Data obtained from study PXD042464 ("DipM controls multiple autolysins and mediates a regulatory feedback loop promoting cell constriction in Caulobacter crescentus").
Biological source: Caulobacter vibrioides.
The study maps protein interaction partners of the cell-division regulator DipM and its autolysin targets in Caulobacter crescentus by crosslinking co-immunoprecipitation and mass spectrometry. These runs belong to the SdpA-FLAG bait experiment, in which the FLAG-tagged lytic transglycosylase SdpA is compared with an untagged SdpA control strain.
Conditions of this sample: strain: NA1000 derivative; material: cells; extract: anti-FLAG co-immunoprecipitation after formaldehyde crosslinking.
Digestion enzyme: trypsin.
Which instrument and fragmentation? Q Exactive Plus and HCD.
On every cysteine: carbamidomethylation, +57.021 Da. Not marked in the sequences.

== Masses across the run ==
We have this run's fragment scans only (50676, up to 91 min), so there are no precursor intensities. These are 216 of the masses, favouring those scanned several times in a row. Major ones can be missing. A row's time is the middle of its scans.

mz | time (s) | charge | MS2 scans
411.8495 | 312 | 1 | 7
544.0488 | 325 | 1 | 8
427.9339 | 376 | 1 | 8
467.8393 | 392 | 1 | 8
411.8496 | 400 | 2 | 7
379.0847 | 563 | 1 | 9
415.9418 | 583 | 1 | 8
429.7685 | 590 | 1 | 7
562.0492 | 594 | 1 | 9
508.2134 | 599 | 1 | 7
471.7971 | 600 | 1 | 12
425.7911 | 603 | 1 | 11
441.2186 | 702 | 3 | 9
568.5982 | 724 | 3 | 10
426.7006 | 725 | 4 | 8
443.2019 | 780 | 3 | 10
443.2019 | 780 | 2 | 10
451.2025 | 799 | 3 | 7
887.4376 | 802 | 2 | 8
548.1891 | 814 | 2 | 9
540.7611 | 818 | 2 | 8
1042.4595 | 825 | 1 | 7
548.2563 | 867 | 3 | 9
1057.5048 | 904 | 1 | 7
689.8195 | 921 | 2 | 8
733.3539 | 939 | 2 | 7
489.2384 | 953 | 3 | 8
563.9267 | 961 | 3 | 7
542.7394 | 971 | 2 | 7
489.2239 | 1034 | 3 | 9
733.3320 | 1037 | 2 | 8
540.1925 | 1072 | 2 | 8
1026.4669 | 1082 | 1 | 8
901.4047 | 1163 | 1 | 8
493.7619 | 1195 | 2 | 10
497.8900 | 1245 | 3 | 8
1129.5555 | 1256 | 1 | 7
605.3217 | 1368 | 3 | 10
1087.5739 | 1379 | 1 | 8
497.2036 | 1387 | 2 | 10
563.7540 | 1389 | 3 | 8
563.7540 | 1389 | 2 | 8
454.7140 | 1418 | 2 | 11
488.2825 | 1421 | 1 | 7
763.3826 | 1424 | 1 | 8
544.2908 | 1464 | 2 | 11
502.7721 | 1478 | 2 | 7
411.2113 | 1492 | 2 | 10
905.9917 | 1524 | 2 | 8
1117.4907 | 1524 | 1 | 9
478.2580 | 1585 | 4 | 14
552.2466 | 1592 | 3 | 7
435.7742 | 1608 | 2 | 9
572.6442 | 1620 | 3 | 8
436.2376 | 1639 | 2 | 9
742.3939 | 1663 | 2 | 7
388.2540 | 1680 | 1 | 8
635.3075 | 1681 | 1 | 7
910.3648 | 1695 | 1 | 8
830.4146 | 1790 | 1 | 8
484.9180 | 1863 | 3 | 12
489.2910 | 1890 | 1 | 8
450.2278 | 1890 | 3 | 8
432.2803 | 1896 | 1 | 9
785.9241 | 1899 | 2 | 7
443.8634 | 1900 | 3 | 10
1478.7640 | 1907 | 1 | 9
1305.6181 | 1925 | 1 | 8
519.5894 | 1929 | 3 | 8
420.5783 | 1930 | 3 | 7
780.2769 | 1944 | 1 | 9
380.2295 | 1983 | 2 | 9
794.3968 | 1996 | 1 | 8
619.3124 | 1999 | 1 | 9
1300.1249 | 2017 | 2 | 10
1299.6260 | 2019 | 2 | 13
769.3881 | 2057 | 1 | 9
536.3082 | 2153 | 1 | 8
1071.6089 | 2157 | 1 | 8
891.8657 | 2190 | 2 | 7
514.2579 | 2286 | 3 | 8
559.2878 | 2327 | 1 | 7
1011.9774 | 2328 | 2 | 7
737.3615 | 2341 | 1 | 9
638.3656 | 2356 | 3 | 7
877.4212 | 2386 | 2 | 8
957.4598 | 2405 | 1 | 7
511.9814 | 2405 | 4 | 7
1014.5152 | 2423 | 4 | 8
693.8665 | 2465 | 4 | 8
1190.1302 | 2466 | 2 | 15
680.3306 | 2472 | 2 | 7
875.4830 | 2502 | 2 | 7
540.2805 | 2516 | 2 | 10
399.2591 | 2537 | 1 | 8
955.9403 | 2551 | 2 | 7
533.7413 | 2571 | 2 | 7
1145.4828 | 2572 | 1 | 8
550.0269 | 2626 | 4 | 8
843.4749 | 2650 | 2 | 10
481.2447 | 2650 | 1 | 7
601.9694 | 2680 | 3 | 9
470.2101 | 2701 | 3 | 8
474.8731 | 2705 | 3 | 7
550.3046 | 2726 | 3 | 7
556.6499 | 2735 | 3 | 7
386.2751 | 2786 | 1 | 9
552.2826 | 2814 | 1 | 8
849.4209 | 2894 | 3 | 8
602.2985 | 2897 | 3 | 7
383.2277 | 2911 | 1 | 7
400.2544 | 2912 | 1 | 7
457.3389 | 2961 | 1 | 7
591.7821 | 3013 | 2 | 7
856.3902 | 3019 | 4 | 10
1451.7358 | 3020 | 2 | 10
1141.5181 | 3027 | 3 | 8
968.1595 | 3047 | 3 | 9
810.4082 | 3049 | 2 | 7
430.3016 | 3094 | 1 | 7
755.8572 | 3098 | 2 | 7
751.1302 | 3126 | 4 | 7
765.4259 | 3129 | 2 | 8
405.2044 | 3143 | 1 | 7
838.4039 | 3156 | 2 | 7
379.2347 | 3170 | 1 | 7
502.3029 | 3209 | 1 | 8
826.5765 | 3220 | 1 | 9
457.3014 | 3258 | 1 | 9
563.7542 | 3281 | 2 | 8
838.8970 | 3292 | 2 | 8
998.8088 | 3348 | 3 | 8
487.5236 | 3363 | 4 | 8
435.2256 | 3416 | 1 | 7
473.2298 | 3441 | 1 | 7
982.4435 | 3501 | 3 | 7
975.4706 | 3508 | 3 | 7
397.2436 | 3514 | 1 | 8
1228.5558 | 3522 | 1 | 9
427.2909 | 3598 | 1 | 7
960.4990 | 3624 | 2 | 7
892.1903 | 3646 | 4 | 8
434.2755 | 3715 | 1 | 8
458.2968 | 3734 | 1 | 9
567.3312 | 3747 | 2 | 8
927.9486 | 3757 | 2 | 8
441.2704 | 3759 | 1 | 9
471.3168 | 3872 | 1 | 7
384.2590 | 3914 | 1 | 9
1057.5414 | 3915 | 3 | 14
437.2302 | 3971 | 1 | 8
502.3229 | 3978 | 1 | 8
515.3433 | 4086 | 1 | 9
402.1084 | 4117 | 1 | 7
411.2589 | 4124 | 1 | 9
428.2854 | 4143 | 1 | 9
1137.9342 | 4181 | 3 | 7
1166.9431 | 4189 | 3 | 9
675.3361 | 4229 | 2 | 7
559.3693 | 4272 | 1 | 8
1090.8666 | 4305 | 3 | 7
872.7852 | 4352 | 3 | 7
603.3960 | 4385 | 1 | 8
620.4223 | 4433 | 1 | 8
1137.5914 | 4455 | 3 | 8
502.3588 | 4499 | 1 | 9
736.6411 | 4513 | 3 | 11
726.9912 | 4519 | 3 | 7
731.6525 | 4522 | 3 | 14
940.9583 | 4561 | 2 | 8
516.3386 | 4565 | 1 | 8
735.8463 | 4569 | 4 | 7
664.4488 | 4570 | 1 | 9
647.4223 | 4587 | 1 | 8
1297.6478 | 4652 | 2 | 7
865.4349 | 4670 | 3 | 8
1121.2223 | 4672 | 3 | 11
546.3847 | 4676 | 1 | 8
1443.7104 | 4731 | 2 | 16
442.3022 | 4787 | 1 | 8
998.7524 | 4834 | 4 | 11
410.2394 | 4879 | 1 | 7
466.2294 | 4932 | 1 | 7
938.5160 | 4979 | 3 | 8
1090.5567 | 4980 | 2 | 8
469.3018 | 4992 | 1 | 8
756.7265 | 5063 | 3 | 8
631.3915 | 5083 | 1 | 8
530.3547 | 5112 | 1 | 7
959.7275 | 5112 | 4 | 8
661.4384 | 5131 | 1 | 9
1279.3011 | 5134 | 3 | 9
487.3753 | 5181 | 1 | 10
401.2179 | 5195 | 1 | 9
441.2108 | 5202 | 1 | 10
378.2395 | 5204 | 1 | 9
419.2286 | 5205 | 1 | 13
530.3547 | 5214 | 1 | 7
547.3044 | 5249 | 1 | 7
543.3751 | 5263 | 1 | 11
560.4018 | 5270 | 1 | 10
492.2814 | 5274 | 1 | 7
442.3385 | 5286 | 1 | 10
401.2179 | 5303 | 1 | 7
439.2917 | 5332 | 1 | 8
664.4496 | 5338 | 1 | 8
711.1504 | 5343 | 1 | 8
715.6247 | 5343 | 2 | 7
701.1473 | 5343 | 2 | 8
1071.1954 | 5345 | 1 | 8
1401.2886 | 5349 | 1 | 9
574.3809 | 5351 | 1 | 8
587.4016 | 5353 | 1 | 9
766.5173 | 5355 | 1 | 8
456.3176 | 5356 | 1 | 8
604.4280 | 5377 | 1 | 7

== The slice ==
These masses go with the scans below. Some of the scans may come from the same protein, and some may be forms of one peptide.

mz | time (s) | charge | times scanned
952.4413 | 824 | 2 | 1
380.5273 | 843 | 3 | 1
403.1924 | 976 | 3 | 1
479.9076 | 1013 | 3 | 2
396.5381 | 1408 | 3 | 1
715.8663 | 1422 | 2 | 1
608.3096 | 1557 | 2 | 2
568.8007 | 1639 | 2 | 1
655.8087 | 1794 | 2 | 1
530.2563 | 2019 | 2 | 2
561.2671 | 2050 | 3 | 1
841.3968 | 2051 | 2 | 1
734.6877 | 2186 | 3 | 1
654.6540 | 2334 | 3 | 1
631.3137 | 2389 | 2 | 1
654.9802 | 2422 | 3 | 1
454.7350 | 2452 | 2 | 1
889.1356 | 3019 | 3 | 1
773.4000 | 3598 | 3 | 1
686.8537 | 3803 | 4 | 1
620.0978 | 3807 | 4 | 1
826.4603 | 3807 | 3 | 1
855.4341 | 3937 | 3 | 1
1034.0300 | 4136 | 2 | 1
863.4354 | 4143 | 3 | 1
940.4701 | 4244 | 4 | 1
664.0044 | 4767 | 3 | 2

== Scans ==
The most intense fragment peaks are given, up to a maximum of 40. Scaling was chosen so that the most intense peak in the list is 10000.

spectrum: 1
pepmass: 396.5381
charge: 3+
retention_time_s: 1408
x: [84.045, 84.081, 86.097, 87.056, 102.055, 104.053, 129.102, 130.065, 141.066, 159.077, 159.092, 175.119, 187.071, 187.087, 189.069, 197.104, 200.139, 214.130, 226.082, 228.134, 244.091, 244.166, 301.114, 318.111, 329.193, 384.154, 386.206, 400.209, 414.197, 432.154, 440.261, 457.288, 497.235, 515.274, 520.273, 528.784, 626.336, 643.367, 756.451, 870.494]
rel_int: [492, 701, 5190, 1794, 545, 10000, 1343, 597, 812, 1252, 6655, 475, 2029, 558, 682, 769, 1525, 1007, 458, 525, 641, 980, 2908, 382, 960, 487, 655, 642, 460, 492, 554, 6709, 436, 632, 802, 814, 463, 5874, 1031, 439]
Ranked matches: {"MGENLWGRPK": "near certain"}
Protein: Small ribosomal subunit protein uS4 (rpsD, B8H053)
Peak assignments:
m/z 84.045: imm E-H2O
m/z 84.081: imm K-NH3
m/z 86.097: imm L/I
m/z 87.056: imm N
m/z 102.055: imm E
m/z 104.053: imm M
m/z 129.102: y1-H2O
m/z 159.077: int(GE-CO)
m/z 159.092: imm W
m/z 187.071: int(GE)
m/z 189.069: b2
m/z 200.139: int(NL-CO)
m/z 214.130: int(GR)
m/z 226.082: int(EN-H2O)
m/z 228.134: int(NL)
m/z 244.091: int(EN)
m/z 244.166: y2
m/z 301.114: int(GEN)
m/z 318.111: b3
m/z 400.209: int(WGR)
m/z 414.197: int(GENL)
m/z 432.154: b4
m/z 440.261: y4-NH3
m/z 457.288: y4
m/z 520.273: y9-NH3++
m/z 528.784: y9++
m/z 626.336: y5-NH3
m/z 643.367: y5
m/z 756.451: y6
m/z 870.494: y7

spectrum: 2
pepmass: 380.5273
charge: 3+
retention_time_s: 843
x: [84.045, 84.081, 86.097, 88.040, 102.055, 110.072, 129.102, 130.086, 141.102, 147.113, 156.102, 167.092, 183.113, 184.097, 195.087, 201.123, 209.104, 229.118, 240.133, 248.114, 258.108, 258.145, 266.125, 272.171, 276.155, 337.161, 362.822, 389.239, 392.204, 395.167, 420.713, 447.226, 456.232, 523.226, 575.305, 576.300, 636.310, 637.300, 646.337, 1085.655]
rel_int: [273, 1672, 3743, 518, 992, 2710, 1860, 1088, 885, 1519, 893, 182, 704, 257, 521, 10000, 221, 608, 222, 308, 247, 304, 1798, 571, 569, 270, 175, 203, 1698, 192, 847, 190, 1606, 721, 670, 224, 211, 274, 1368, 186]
Ranked matches: {"DIAGHAGEIEK": "near certain"}
Protein: Valine--tRNA ligase (valS, Q9A8N3)
Peak assignments:
m/z 84.045: imm E-H2O
m/z 84.081: imm K-NH3
m/z 86.097: imm L/I
m/z 88.040: a1
m/z 102.055: imm E
m/z 110.072: imm H
m/z 129.102: y1-H2O
m/z 130.086: y1-NH3
m/z 147.113: y1
m/z 167.092: int(GH-CO)
m/z 195.087: int(GH)
m/z 201.123: a2
m/z 209.104: int(HA)
m/z 229.118: b2
m/z 258.108: int(AGE)
m/z 258.145: y2-H2O
m/z 266.125: int(AGH)
m/z 276.155: y2
m/z 337.161: int(AGHA)
m/z 389.239: y3
m/z 392.204: y7++
m/z 395.167: int(HAGE)
m/z 420.713: y8++
m/z 447.226: y9-H2O++
m/z 456.232: y9++
m/z 575.305: y5
m/z 646.337: y6

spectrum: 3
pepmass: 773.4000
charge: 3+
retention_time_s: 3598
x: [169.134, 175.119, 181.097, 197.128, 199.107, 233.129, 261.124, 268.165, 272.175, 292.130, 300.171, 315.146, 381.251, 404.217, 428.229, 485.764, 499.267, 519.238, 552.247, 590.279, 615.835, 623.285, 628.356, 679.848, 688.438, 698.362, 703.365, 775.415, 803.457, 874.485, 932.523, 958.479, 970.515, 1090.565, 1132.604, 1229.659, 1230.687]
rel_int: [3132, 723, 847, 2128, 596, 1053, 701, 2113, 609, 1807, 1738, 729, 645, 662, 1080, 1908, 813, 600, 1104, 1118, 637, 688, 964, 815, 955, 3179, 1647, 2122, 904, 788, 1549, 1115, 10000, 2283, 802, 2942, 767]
Ranked matches: {"LWQAQAPYYQVPVALADEAGK": "near certain"}
Protein: Aminoacyl peptidase (CCNA_02753, A0A0H3C9W9)
Peak assignments:
m/z 169.134: int(VP-CO)
m/z 197.128: int(VP)
m/z 233.129: int(PY-CO)
m/z 261.124: int(PY)
m/z 268.165: int(PVA)
m/z 272.175: a2
m/z 292.130: int(YQ)
m/z 300.171: b2
m/z 315.146: int(WQ)
m/z 381.251: int(PVAL)
m/z 404.217: y4
m/z 428.229: b3
m/z 485.764: y10++
m/z 499.267: b4
m/z 519.238: y5
m/z 552.247: int(PYYQ)
m/z 590.279: y6
m/z 698.362: b6
m/z 703.365: y7
m/z 958.479: b8
m/z 970.515: y10

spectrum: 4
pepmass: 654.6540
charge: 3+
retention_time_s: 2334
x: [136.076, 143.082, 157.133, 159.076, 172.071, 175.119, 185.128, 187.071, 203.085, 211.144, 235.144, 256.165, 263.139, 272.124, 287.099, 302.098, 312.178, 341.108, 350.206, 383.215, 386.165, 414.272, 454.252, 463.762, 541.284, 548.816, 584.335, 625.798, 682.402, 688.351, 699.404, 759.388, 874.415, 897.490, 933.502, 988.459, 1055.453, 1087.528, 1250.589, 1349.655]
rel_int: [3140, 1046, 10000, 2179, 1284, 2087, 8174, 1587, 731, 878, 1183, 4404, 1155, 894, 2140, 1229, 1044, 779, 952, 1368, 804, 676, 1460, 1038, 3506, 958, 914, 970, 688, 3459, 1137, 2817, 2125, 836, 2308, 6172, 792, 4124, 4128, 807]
Ranked matches: {"ALAANGDVYVNDAFSAAHR": "near certain"}
Protein: Phosphoglycerate kinase (pgk, B8H4J9)
Peak assignments:
m/z 136.076: imm Y
m/z 143.082: int(AA)
m/z 157.133: a2
m/z 159.076: int(SA)
m/z 172.071: int(NG)
m/z 175.119: y1
m/z 185.128: b2
m/z 187.071: int(DA)
m/z 235.144: int(VY-CO)
m/z 256.165: b3
m/z 263.139: int(VY)
m/z 272.124: int(GDV)
m/z 287.099: int(NGD)
m/z 312.178: y2
m/z 383.215: y3
m/z 386.165: int(NGDV)
m/z 454.252: y4
m/z 541.284: y5
m/z 625.798: y11++
m/z 688.351: y6
m/z 759.388: y7
m/z 874.415: y8
m/z 988.459: y9
m/z 1087.528: y10
m/z 1250.589: y11
m/z 1349.655: y12

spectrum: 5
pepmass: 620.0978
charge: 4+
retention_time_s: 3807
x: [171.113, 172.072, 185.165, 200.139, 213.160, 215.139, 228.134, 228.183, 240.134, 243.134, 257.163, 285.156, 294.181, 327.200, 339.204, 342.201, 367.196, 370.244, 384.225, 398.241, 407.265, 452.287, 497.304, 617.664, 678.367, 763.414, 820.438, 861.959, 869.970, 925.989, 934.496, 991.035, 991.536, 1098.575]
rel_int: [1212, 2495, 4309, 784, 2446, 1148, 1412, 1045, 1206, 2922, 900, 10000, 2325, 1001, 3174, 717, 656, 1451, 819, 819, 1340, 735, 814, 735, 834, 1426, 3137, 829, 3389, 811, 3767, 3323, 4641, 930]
Ranked matches: {"LGNLVLEVNGLEKEYGDKVLFK": "near certain"}
Protein: Energy-dependent translational throttle protein EttA (ettA, A0A0H3CA59)
Peak assignments:
m/z 171.113: b2
m/z 172.072: int(GN)
m/z 185.165: int(LV-CO)
m/z 200.139: int(NL-CO)
m/z 213.160: int(LV)
m/z 215.139: int(LE-CO)
m/z 228.134: int(NL)
m/z 243.134: int(LE)
m/z 257.163: a3
m/z 285.156: b3
m/z 294.181: y2
m/z 327.200: int(NLV)
m/z 342.201: int(VLE)
m/z 370.244: a4
m/z 384.225: int(GNLV)
m/z 398.241: b4
m/z 407.265: y3
m/z 497.304: b5
m/z 678.367: y11++
m/z 763.414: y13++
m/z 820.438: y14++
m/z 869.970: y15++
m/z 934.496: y16++
m/z 991.035: y17++
m/z 991.536: y17++ isotope
m/z 1098.575: y9

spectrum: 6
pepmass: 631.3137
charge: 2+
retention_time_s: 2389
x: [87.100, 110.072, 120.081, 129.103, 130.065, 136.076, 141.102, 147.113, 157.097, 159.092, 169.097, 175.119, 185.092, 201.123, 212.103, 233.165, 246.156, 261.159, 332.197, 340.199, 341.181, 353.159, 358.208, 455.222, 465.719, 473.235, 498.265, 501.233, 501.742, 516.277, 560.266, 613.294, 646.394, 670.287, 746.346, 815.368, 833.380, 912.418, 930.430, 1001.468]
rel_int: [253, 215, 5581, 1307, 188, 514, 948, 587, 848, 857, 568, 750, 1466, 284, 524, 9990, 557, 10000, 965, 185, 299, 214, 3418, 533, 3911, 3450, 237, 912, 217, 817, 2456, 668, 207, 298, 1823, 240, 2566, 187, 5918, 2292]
Ranked matches: {"FLAPSWSPDGGK": "near certain"}
Protein: Aminoacyl peptidase (CCNA_02753, A0A0H3C9W9)
Peak assignments:
m/z 120.081: imm F
m/z 129.103: y1-H2O
m/z 141.102: int(AP-CO)
m/z 147.113: y1
m/z 157.097: int(PS-CO)
m/z 159.092: imm W
m/z 169.097: int(AP)
m/z 185.092: int(PS)
m/z 233.165: a2
m/z 261.159: b2
m/z 332.197: b3
m/z 455.222: y5-H2O
m/z 465.719: y9++
m/z 473.235: y5
m/z 501.233: y10++
m/z 516.277: b5
m/z 560.266: y6
m/z 670.287: int(PSWSPD)
m/z 746.346: y7
m/z 815.368: y8-H2O
m/z 833.380: y8
m/z 912.418: y9-H2O
m/z 930.430: y9
m/z 1001.468: b9

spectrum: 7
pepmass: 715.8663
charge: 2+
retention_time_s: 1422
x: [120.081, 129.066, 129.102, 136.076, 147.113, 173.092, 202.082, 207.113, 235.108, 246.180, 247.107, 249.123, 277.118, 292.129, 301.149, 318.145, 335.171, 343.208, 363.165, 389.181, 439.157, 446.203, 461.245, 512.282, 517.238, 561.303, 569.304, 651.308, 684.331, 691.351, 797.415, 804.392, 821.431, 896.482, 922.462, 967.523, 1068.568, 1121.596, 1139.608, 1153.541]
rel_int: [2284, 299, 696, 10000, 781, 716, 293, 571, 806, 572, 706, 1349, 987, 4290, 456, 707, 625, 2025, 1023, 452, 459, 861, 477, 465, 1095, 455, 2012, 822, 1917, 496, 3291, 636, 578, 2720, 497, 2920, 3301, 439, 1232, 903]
Ranked matches: {"GAYATAVIDGHEVK": "near certain"}
Protein: Arginine biosynthesis bifunctional protein ArgJ (argJ, Q9A3Y4)
Peak assignments:
m/z 129.066: b2
m/z 129.102: y1-H2O
m/z 136.076: imm Y
m/z 147.113: y1
m/z 173.092: int(AT)
m/z 207.113: int(AY-CO)
m/z 235.108: int(AY)
m/z 246.180: y2
m/z 292.129: b3
m/z 335.171: a4
m/z 363.165: b4
m/z 439.157: int(DGHE)
m/z 446.203: b5-H2O
m/z 512.282: y4
m/z 517.238: b6-H2O
m/z 561.303: y11-H2O++
m/z 569.304: y5
m/z 684.331: y6
m/z 797.415: y7
m/z 896.482: y8
m/z 967.523: y9
m/z 1068.568: y10
m/z 1121.596: y11-H2O
m/z 1139.608: y11

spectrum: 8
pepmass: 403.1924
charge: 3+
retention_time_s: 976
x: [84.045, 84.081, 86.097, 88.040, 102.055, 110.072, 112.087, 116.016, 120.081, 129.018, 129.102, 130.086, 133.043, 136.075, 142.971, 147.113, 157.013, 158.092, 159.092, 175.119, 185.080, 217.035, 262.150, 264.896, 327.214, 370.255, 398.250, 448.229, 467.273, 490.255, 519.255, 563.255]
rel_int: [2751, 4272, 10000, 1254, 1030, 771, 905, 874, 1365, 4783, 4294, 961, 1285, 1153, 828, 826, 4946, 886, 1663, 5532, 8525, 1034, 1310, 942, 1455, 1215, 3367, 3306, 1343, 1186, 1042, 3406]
Ranked matches: {"RLGASCDWSR": "near certain"}
Protein: Valine--tRNA ligase (valS, Q9A8N3)
Peak assignments:
m/z 86.097: imm L/I
m/z 88.040: imm D
m/z 112.087: imm R-NH3
m/z 133.043: imm C(cam)
m/z 158.092: y1-NH3
m/z 159.092: imm W
m/z 175.119: y1
m/z 262.150: y2
m/z 327.214: b3
m/z 370.255: a4
m/z 398.250: b4
m/z 448.229: y3
m/z 467.273: b5-H2O
m/z 563.255: y4

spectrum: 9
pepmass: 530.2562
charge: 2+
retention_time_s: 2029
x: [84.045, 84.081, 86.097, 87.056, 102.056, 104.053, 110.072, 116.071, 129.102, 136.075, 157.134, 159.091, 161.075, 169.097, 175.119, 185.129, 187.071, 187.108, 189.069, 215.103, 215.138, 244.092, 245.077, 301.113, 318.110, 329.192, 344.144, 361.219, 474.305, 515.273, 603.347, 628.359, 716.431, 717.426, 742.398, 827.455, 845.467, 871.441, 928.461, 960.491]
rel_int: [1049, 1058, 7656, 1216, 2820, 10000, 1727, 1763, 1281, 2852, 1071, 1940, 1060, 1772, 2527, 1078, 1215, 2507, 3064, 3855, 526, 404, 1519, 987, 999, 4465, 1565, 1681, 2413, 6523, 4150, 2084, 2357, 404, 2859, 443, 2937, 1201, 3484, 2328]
Against scan 1, the neutral mass is about 128.09 Da lighter. Shared peaks include that scan's b2 and b3. Moved by the same mass: scan 1's y2 to 116.071 (y1 here), y4 to 329.192 (y3 here), y5 to 515.273 (y4 here), y6 to 628.359 (y5 here), y7 to 742.398 (y6 here).
Ranked matches: {"MGENLWGRP": "near certain"}
Protein: Small ribosomal subunit protein uS4 (rpsD, B8H053)
Peak assignments:
m/z 84.045: imm E-H2O
m/z 86.097: imm L/I
m/z 87.056: imm N
m/z 102.056: imm E
m/z 104.053: imm M
m/z 116.071: y1
m/z 159.091: imm W
m/z 161.075: a2
m/z 187.071: int(GE)
m/z 189.069: b2
m/z 244.092: int(EN)
m/z 301.113: int(GEN)
m/z 318.110: b3
m/z 329.192: y3
m/z 515.273: y4
m/z 628.359: y5
m/z 742.398: y6
m/z 871.441: y7
m/z 928.461: y8

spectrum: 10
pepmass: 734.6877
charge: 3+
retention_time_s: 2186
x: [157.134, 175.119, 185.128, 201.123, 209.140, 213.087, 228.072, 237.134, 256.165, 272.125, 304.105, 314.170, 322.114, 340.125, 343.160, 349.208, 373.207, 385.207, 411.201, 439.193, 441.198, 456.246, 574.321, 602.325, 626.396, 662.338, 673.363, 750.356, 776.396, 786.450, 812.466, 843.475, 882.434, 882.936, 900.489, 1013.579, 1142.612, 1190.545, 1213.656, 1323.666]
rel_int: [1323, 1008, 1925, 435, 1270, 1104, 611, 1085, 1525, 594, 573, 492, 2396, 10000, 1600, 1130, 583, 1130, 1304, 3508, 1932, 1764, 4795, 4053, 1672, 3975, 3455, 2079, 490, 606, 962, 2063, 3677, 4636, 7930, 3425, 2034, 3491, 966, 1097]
Ranked matches: {"DSHVPDIDPAYRFDPQTTK": "very likely"}
Protein: Cobaltochelatase subunit CobS (CCNA_03115, A0A0H3CCB1)
Peak assignments:
m/z 322.114: b3-H2O
m/z 340.125: b3
m/z 349.208: y3
m/z 411.201: a4
m/z 439.193: b4
m/z 441.198: int(PDID)
m/z 574.321: y5
m/z 662.338: y11++
m/z 750.356: int(PAYRFD)
m/z 776.396: y13++
m/z 882.434: y15++
m/z 882.936: y15++ isotope
m/z 1323.666: y11

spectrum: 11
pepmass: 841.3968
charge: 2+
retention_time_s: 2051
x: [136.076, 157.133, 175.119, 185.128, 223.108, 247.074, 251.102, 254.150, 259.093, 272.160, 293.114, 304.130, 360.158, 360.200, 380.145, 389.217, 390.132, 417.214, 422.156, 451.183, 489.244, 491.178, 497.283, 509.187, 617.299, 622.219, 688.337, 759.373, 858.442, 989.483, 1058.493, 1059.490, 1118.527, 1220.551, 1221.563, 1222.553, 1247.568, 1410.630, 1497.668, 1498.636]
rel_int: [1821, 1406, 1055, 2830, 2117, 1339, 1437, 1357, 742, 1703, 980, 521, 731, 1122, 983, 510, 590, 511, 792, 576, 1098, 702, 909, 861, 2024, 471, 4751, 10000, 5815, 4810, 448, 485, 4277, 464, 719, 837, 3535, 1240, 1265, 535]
Ranked matches: {"LASYEEMVAAQENAR": "near certain"}
Protein: Energy-dependent translational throttle protein EttA (ettA, A0A0H3CA59)
Peak assignments:
m/z 136.076: imm Y
m/z 157.133: a2
m/z 175.119: y1
m/z 185.128: b2
m/z 223.108: int(SY-CO)
m/z 251.102: int(SY)
m/z 254.150: b3-H2O
m/z 259.093: int(EE)
m/z 272.160: b3
m/z 293.114: int(YE)
m/z 360.158: int(EMV)
m/z 360.200: y3
m/z 380.145: int(SYE)
m/z 390.132: int(EEM)
m/z 417.214: b4-H2O
m/z 422.156: int(YEE)
m/z 451.183: int(ASYE)
m/z 489.244: y4
m/z 509.187: int(SYEE)
m/z 617.299: y5
m/z 688.337: y6
m/z 759.373: y7
m/z 858.442: y8
m/z 989.483: y9
m/z 1118.527: y10
m/z 1247.568: y11
m/z 1410.630: y12
m/z 1497.668: y13

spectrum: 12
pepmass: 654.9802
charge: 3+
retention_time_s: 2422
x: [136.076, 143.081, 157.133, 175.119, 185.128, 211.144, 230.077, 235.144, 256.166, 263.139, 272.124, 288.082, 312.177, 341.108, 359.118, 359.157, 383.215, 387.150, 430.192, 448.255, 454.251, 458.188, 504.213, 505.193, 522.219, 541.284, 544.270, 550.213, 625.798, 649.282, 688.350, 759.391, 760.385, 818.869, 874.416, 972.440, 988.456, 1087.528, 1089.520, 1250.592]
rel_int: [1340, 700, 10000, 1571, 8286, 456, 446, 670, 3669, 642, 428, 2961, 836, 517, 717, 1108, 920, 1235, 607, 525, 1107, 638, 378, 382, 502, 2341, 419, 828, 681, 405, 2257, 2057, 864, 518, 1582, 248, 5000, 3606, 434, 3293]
Relative to scan 4, the neutral mass is about 0.98 Da heavier. Shared peaks include scan 4's y5, y6, y7, y8, y9, y10, y11 and y11++.
Ranked matches: {"ALAAN[Deamidated]GDVYVNDAFSAAHR": "very likely"}
Protein: Phosphoglycerate kinase (pgk, B8H4J9)
Peak assignments:
m/z 136.076: imm Y
m/z 143.081: int(AA)
m/z 157.133: a2
m/z 175.119: y1
m/z 185.128: b2
m/z 230.077: int(ND)
m/z 235.144: int(VY-CO)
m/z 256.166: b3
m/z 263.139: int(VY)
m/z 272.124: int(GDV)
m/z 288.082: int(N[Deamidated]GD)
m/z 312.177: y2
m/z 359.118: int(AN[Deamidated]GD)
m/z 383.215: y3
m/z 387.150: int(N[Deamidated]GDV)
m/z 454.251: y4
m/z 541.284: y5
m/z 544.270: y10++
m/z 625.798: y11++
m/z 688.350: y6
m/z 759.391: y7
m/z 818.869: y15++
m/z 874.416: y8
m/z 988.456: y9
m/z 1087.528: y10
m/z 1089.520: b11
m/z 1250.592: y11

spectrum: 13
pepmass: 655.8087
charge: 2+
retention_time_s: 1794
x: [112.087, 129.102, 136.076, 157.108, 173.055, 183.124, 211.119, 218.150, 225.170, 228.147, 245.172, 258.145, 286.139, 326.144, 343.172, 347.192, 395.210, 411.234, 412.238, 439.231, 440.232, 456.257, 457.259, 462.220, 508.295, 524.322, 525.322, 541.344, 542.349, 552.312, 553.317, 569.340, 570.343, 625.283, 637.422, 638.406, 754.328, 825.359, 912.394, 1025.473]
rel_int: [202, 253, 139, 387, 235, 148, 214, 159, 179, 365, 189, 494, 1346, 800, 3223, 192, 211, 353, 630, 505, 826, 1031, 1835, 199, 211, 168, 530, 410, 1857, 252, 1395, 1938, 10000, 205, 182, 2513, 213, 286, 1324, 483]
Ranked matches: {"DGLISAEYDEAK": "very likely"}
Protein: Arginine biosynthesis bifunctional protein ArgJ (argJ, Q9A3Y4)
Peak assignments:
m/z 129.102: y1-H2O
m/z 136.076: imm Y
m/z 173.055: b2
m/z 218.150: y2
m/z 258.145: a3
m/z 286.139: b3
m/z 347.192: y3
m/z 462.220: y4
m/z 625.283: y5
m/z 754.328: y6
m/z 825.359: y7
m/z 912.394: y8
m/z 1025.473: y9

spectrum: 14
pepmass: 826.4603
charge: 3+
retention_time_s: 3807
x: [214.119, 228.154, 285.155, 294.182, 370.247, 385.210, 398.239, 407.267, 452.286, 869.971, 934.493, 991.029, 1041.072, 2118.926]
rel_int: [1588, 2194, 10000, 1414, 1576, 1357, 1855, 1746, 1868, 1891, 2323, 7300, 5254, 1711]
Same neutral mass as scan 5, in a different charge state and at about the same time. Recurring here: scan 5's b3, b4, y2, y3, y15++, y16++ and y17++.
Ranked matches: {"LGNLVLEVNGLEKEYGDKVLFK": "very likely"}
Protein: Energy-dependent translational throttle protein EttA (ettA, A0A0H3CA59)
Peak assignments:
m/z 214.119: int(VN)
m/z 285.155: b3
m/z 294.182: y2
m/z 370.247: a4
m/z 398.239: b4
m/z 407.267: y3
m/z 869.971: y15++
m/z 934.493: y16++
m/z 991.029: y17++

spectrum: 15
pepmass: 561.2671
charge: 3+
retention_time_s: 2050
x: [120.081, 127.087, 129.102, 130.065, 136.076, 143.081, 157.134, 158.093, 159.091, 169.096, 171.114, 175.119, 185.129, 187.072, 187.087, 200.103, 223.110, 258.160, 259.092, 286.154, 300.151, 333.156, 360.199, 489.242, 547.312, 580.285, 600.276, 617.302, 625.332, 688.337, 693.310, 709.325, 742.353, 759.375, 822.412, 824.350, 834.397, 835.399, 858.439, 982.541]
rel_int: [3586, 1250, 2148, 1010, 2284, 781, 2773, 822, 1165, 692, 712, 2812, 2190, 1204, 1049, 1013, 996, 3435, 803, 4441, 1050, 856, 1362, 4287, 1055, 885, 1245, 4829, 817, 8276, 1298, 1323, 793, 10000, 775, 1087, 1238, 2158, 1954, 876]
Same neutral mass as scan 11, in a different charge state and at about the same time. Recurring here: that scan's b2, y1, y3, y4, y5, y6, y7 and y8.
Ranked matches: {"LASYEEMVAAQENAR": "near certain"}
Protein: Energy-dependent translational throttle protein EttA (ettA, A0A0H3CA59)
Peak assignments:
m/z 136.076: imm Y
m/z 143.081: int(AA)
m/z 157.134: a2
m/z 158.093: y1-NH3
m/z 171.114: int(VA)
m/z 175.119: y1
m/z 185.129: b2
m/z 200.103: int(AQ)
m/z 259.092: int(EE)
m/z 300.151: y5-H2O++
m/z 360.199: y3
m/z 489.242: y4
m/z 600.276: y5-NH3
m/z 617.302: y5
m/z 688.337: y6
m/z 693.310: b6
m/z 742.353: y7-NH3
m/z 759.375: y7
m/z 824.350: b7
m/z 858.439: y8

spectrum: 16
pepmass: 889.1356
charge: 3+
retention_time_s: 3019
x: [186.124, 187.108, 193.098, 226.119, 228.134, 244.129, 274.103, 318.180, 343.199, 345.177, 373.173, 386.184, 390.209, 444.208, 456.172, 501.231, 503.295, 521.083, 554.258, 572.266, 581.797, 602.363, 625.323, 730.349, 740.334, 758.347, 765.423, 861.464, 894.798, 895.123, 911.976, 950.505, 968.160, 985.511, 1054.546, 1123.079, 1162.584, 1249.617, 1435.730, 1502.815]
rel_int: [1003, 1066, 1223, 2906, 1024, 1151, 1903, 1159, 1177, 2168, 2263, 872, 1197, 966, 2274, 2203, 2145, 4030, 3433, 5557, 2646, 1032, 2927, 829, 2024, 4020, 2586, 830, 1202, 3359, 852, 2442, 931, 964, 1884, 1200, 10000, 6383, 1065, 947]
Ranked matches: {"ATAVGKPGIISSFSVSPDGQYVLTNR at M+1": "very likely"}
Protein: Aminoacyl peptidase (CCNA_02753, A0A0H3C9W9)
Peak assignments:
m/z 186.124: int(GK)
m/z 187.108: int(SV)
m/z 226.119: b3-H2O
m/z 228.134: int(AVG)
m/z 244.129: b3
m/z 343.199: b4
m/z 390.209: y3
m/z 503.295: y4
m/z 581.797: y10++
m/z 602.363: y5
m/z 765.423: y6
m/z 950.505: y8
m/z 1162.584: y10
m/z 1249.617: y11
m/z 1435.730: y13
m/z 1502.815: b16

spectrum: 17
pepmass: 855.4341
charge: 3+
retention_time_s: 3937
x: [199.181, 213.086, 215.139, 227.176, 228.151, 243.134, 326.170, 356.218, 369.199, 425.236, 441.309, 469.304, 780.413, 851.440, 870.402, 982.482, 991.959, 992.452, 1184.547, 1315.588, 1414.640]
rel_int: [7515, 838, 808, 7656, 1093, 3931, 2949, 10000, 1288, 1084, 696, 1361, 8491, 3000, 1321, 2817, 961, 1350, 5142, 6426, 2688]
Ranked matches: {"LLELLGGEPDLVMSDMAPNTVGHR": "near certain"}
Protein: Ribosomal RNA large subunit methyltransferase E (rlmE, Q9A7V4)
Peak assignments:
m/z 199.181: a2
m/z 213.086: int(PD)
m/z 215.139: int(LE-CO)
m/z 227.176: b2
m/z 243.134: int(LE)
m/z 326.170: int(PDL)
m/z 356.218: b3
m/z 369.199: y3
m/z 425.236: int(PDLV)
m/z 441.309: a4
m/z 469.304: b4
m/z 780.413: y7
m/z 851.440: y8
m/z 870.402: y16++
m/z 982.482: y9
m/z 991.959: y19++
m/z 992.452: y19++ isotope
m/z 1184.547: y11
m/z 1315.588: y12
m/z 1414.640: y13

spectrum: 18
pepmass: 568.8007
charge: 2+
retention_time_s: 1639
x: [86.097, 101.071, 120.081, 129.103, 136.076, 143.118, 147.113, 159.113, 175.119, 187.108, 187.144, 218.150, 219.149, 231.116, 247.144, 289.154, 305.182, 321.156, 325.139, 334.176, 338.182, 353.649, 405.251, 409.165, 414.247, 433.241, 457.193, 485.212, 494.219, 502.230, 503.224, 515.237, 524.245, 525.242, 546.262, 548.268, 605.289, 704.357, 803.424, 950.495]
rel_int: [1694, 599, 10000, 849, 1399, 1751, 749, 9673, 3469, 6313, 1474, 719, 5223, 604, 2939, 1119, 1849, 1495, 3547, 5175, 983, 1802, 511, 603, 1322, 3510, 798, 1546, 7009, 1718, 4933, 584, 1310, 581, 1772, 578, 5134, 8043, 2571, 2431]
Ranked matches: {"SVFVVGDGASAK": "near certain"}
Protein: Aminoacyl peptidase (CCNA_02753, A0A0H3C9W9)
Peak assignments:
m/z 120.081: imm F
m/z 129.103: y1-H2O
m/z 147.113: y1
m/z 159.113: a2
m/z 187.108: b2
m/z 218.150: y2
m/z 219.149: int(VF-CO)
m/z 247.144: int(VF)
m/z 305.182: y3
m/z 334.176: b3
m/z 405.251: a4
m/z 433.241: b4
m/z 548.268: y6
m/z 605.289: y7
m/z 704.357: b7
m/z 803.424: y9
m/z 950.495: y10

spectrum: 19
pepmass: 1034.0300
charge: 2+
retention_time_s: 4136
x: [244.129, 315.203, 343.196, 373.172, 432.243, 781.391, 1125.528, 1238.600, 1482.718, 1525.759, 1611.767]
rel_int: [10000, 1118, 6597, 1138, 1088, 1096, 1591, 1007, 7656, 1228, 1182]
Ranked matches: {"SGVVIEPFLTDQWYVDAK": "very likely"}
Protein: Valine--tRNA ligase (valS, Q9A8N3)
Peak assignments:
m/z 244.129: b3
m/z 315.203: a4
m/z 343.196: b4
m/z 432.243: y4
m/z 781.391: y6
m/z 1125.528: y9
m/z 1238.600: y10
m/z 1482.718: y12
m/z 1611.767: y13

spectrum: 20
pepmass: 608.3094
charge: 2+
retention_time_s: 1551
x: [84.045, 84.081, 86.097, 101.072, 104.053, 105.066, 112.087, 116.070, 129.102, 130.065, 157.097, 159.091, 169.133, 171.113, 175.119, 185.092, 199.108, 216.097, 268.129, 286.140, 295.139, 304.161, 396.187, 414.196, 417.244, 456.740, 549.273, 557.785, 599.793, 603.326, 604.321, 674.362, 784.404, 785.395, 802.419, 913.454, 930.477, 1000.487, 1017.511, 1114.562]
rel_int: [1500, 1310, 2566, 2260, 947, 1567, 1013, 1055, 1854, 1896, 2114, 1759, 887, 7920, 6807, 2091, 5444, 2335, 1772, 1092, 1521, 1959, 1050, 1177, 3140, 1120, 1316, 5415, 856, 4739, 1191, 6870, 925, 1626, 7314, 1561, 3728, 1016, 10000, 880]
Ranked matches: {"TPSQQAWLER": "near certain"}
Protein: Ribosomal RNA large subunit methyltransferase E (rlmE, Q9A7V4)
Peak assignments:
m/z 84.045: imm E-H2O
m/z 86.097: imm L/I
m/z 101.072: imm Q
m/z 112.087: imm R-NH3
m/z 157.097: int(PS-CO)
m/z 159.091: imm W
m/z 171.113: a2
m/z 175.119: y1
m/z 185.092: int(PS)
m/z 199.108: b2
m/z 216.097: int(SQ)
m/z 268.129: b3-H2O
m/z 286.140: b3
m/z 304.161: y2
m/z 396.187: b4-H2O
m/z 414.196: b4
m/z 417.244: y3
m/z 456.740: y7-H2O++
m/z 549.273: y9-NH3++
m/z 557.785: y9++
m/z 599.793: p-NH3++
m/z 603.326: y4
m/z 674.362: y5
m/z 784.404: y6-H2O
m/z 785.395: y6-NH3
m/z 802.419: y6
m/z 913.454: y7-NH3
m/z 930.477: y7
m/z 1000.487: y8-NH3
m/z 1017.511: y8
m/z 1114.562: y9

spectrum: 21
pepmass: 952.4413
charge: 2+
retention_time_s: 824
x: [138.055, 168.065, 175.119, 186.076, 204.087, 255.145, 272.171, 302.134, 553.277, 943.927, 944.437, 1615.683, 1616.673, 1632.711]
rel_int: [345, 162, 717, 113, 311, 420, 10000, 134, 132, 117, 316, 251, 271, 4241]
Ranked matches: {"[Acetyl]-M[Oxidation]SEAALTPAFEEPEAPR": "toss-up"}
Protein: DUF2336 domain-containing protein (CCNA_00997, A0A0H3C584), if the peptide is right
Peak assignments:
m/z 175.119: y1
m/z 255.145: y2-NH3
m/z 272.171: y2
m/z 943.927: p-NH3++
m/z 1632.711: b15

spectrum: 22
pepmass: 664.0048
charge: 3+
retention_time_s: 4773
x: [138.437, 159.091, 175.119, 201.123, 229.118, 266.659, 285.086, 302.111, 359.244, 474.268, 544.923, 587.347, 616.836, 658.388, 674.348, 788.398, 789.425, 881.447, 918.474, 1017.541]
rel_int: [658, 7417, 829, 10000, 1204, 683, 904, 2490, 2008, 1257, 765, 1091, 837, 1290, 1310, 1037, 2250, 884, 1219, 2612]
Ranked matches: {"DLWDIDSKVEMAIDALR": "near certain"}
Protein: Energy-dependent translational throttle protein EttA (ettA, A0A0H3CA59)
Peak assignments:
m/z 159.091: imm W
m/z 175.119: y1
m/z 201.123: a2
m/z 229.118: b2
m/z 302.111: int(WD)
m/z 359.244: y3
m/z 474.268: y4
m/z 587.347: y5
m/z 616.836: y11++
m/z 658.388: y6
m/z 674.348: y12++
m/z 788.398: y14++
m/z 789.425: y7
m/z 881.447: y15++
m/z 918.474: y8
m/z 1017.541: y9

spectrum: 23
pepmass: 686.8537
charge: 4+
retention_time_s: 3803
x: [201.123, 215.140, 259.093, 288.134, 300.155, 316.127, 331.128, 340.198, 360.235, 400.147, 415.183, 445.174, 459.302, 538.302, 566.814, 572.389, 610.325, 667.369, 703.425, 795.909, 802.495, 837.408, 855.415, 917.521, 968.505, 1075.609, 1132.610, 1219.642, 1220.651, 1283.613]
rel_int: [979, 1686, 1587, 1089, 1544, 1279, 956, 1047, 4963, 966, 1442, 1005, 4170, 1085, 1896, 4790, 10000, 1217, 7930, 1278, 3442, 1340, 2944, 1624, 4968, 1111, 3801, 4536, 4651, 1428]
Ranked matches: {"DALDPNKTIWEEISGGTDVMIVGKR": "near certain"}
Protein: Energy-dependent translational throttle protein EttA (ettA, A0A0H3CA59)
Peak assignments:
m/z 201.123: int(IS)
m/z 215.140: int(TI)
m/z 259.093: int(EE)
m/z 288.134: int(WE-CO)
m/z 300.155: b3
m/z 316.127: int(WE)
m/z 340.198: y9+++
m/z 360.235: y3
m/z 415.183: b4
m/z 445.174: int(WEE)
m/z 459.302: y4
m/z 538.302: y10++
m/z 566.814: y11++
m/z 572.389: y5
m/z 610.325: y12++
m/z 703.425: y6
m/z 795.909: y15++
m/z 802.495: y7
m/z 837.408: b8-H2O
m/z 855.415: b8
m/z 917.521: y8
m/z 968.505: b9
m/z 1132.610: y11
m/z 1219.642: y12
m/z 1220.651: y12 isotope
m/z 1283.613: b11

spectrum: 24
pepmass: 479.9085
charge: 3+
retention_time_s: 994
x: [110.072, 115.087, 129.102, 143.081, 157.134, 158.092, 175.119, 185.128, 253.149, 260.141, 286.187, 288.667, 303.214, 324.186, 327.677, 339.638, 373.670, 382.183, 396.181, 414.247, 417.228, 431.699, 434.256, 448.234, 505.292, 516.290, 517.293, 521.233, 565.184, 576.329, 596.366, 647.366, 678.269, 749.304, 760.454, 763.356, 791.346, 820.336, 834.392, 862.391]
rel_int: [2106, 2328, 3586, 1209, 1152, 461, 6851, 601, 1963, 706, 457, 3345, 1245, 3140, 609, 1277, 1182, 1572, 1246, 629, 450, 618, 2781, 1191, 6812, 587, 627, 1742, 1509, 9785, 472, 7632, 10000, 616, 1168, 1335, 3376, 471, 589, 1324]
Ranked matches: unassigned

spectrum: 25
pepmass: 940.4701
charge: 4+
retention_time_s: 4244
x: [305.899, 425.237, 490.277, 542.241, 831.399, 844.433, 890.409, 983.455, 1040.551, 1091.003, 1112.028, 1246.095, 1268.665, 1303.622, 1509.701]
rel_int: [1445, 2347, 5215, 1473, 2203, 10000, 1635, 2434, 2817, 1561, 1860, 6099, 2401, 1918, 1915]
Ranked matches: {"RGYLPQEPVLDPTLDVWGNVIADCEDKQIFDR": "very likely"}
Protein: Energy-dependent translational throttle protein EttA (ettA, A0A0H3CA59)
Peak assignments:
m/z 425.237: int(PVLD)
m/z 490.277: b4
m/z 844.433: b7
m/z 890.409: y15++
m/z 983.455: y16++
m/z 1040.551: b9
m/z 1246.095: y21++
m/z 1268.665: b11
m/z 1303.622: y22++
m/z 1509.701: y12

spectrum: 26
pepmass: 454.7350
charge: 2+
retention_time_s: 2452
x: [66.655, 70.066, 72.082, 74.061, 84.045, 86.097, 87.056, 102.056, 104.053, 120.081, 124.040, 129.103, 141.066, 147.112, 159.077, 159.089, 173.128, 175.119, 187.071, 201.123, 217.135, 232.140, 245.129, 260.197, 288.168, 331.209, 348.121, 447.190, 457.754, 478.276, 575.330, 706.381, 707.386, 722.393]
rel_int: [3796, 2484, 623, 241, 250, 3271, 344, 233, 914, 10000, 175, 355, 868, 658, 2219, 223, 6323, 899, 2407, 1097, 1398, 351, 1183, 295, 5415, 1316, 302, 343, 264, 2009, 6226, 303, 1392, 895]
Ranked matches: {"GEFPFVGR": "near certain"}
Protein: Aminoacyl peptidase (CCNA_02753, A0A0H3C9W9)
Peak assignments:
m/z 70.066: imm P
m/z 72.082: imm V
m/z 84.045: imm E-H2O
m/z 102.056: imm E
m/z 120.081: imm F
m/z 159.077: a2
m/z 175.119: y1
m/z 187.071: b2
m/z 217.135: int(FP-CO)
m/z 232.140: y2
m/z 245.129: int(FP)
m/z 288.168: y5++
m/z 331.209: y3
m/z 478.276: y4
m/z 575.330: y5
m/z 722.393: y6

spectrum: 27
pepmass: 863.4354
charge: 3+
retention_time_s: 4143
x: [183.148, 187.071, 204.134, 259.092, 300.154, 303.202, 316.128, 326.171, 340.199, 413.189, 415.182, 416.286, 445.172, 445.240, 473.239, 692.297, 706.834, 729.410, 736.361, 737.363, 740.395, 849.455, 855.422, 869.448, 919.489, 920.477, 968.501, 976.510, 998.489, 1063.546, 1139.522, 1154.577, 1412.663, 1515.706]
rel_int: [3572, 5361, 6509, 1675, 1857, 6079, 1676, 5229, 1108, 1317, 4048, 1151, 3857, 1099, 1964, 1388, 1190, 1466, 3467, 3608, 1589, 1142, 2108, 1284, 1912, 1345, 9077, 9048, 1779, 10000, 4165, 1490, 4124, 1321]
Compared with scan 23, this peptide measures about 156.10 Da lighter. Shared peaks include that scan's b3, b4, b8 and b9. Shifted by that mass: that scan's y3 to 204.134 (y2 here), y4 to 303.202 (y3 here), y5 to 416.286 (y4 here), y11 to 976.510 (y10 here), y12 to 1063.546 (y11 here).
Ranked matches: {"DALDPNKTIWEEISGGTDVMIVGK": "near certain"}
Protein: Energy-dependent translational throttle protein EttA (ettA, A0A0H3CA59)
Peak assignments:
m/z 187.071: b2
m/z 204.134: y2
m/z 259.092: int(EE)
m/z 300.154: b3
m/z 303.202: y3
m/z 316.128: int(WE)
m/z 326.171: int(LDP)
m/z 340.199: int(PNK)
m/z 415.182: b4
m/z 416.286: y4
m/z 445.172: int(WEE)
m/z 706.834: b12++
m/z 736.361: b7-H2O
m/z 855.422: b8
m/z 919.489: y9
m/z 968.501: b9
m/z 976.510: y10
m/z 1063.546: y11
m/z 1154.577: b10
m/z 1412.663: b12

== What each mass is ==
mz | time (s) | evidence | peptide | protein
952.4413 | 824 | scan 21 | [Acetyl]-M[Oxidation]SEAALTPAFEEPEAPR (uncertain) | DUF2336 domain-containing protein (A0A0H3C584), if the peptide is right
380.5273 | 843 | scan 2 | DIAGHAGEIEK | valS
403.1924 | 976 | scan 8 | RLGASCDWSR | valS
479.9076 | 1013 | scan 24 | no label | -
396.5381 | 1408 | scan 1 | MGENLWGRPK | rpsD
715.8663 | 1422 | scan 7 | GAYATAVIDGHEVK | argJ
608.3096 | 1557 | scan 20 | TPSQQAWLER | rlmE
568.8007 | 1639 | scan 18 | SVFVVGDGASAK | Aminoacyl peptidase (A0A0H3C9W9)
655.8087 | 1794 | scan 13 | DGLISAEYDEAK | argJ
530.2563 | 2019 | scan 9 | MGENLWGRP | rpsD
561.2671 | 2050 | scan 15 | LASYEEMVAAQENAR | ettA
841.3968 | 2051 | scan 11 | LASYEEMVAAQENAR | ettA
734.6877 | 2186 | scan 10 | DSHVPDIDPAYRFDPQTTK | Cobaltochelatase subunit CobS (A0A0H3CCB1)
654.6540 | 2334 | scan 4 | ALAANGDVYVNDAFSAAHR | pgk
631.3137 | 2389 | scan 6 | FLAPSWSPDGGK | Aminoacyl peptidase (A0A0H3C9W9)
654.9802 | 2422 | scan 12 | ALAAN[Deamidated]GDVYVNDAFSAAHR | pgk
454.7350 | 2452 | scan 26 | GEFPFVGR | Aminoacyl peptidase (A0A0H3C9W9)
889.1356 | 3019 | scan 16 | ATAVGKPGIISSFSVSPDGQYVLTNR at M+1 | Aminoacyl peptidase (A0A0H3C9W9)
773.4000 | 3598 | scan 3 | LWQAQAPYYQVPVALADEAGK | Aminoacyl peptidase (A0A0H3C9W9)
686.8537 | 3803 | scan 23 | DALDPNKTIWEEISGGTDVMIVGKR | ettA
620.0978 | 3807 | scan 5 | LGNLVLEVNGLEKEYGDKVLFK | ettA
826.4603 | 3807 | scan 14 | LGNLVLEVNGLEKEYGDKVLFK | ettA
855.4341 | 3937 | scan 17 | LLELLGGEPDLVMSDMAPNTVGHR | rlmE
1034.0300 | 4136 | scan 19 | SGVVIEPFLTDQWYVDAK | valS
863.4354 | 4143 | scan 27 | DALDPNKTIWEEISGGTDVMIVGK | ettA
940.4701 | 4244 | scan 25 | RGYLPQEPVLDPTLDVWGNVIADCEDKQIFDR | ettA
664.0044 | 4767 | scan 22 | DLWDIDSKVEMAIDALR | ettA

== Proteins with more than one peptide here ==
- Scans 1 and 9: 2 peptides of Small ribosomal subunit protein uS4 (rpsD, B8H053). These scans cover residues 15-24 of its 205 residues.
- Scans 2, 8 and 19: 3 peptides of Valine--tRNA ligase (valS, Q9A8N3). These scans cover residues 132-141, 368-385 and 849-859 of its 906 residues.
- Scans 3, 6, 16, 18 and 26: 5 peptides of Aminoacyl peptidase (CCNA_02753, A0A0H3C9W9). These scans cover residues 126-137, 253-278, 458-477 and 488-508 of its 819 residues.
- Scans 5, 11, 14, 15, 22, 23, 25 and 27: 6 peptides of Energy-dependent translational throttle protein EttA (ettA, A0A0H3CA59). These scans cover residues 72-103, 134-150, 289-303, 319-340 and 396-420 of its 555 residues.
- Scans 7 and 13: 2 peptides of Arginine biosynthesis bifunctional protein ArgJ (argJ, Q9A3Y4). These scans cover residues 158-171 and 349-360 of its 403 residues.
- Scans 17 and 20: 2 peptides of Ribosomal RNA large subunit methyltransferase E (rlmE, Q9A7V4). These scans cover residues 26-35 and 126-149 of its 226 residues.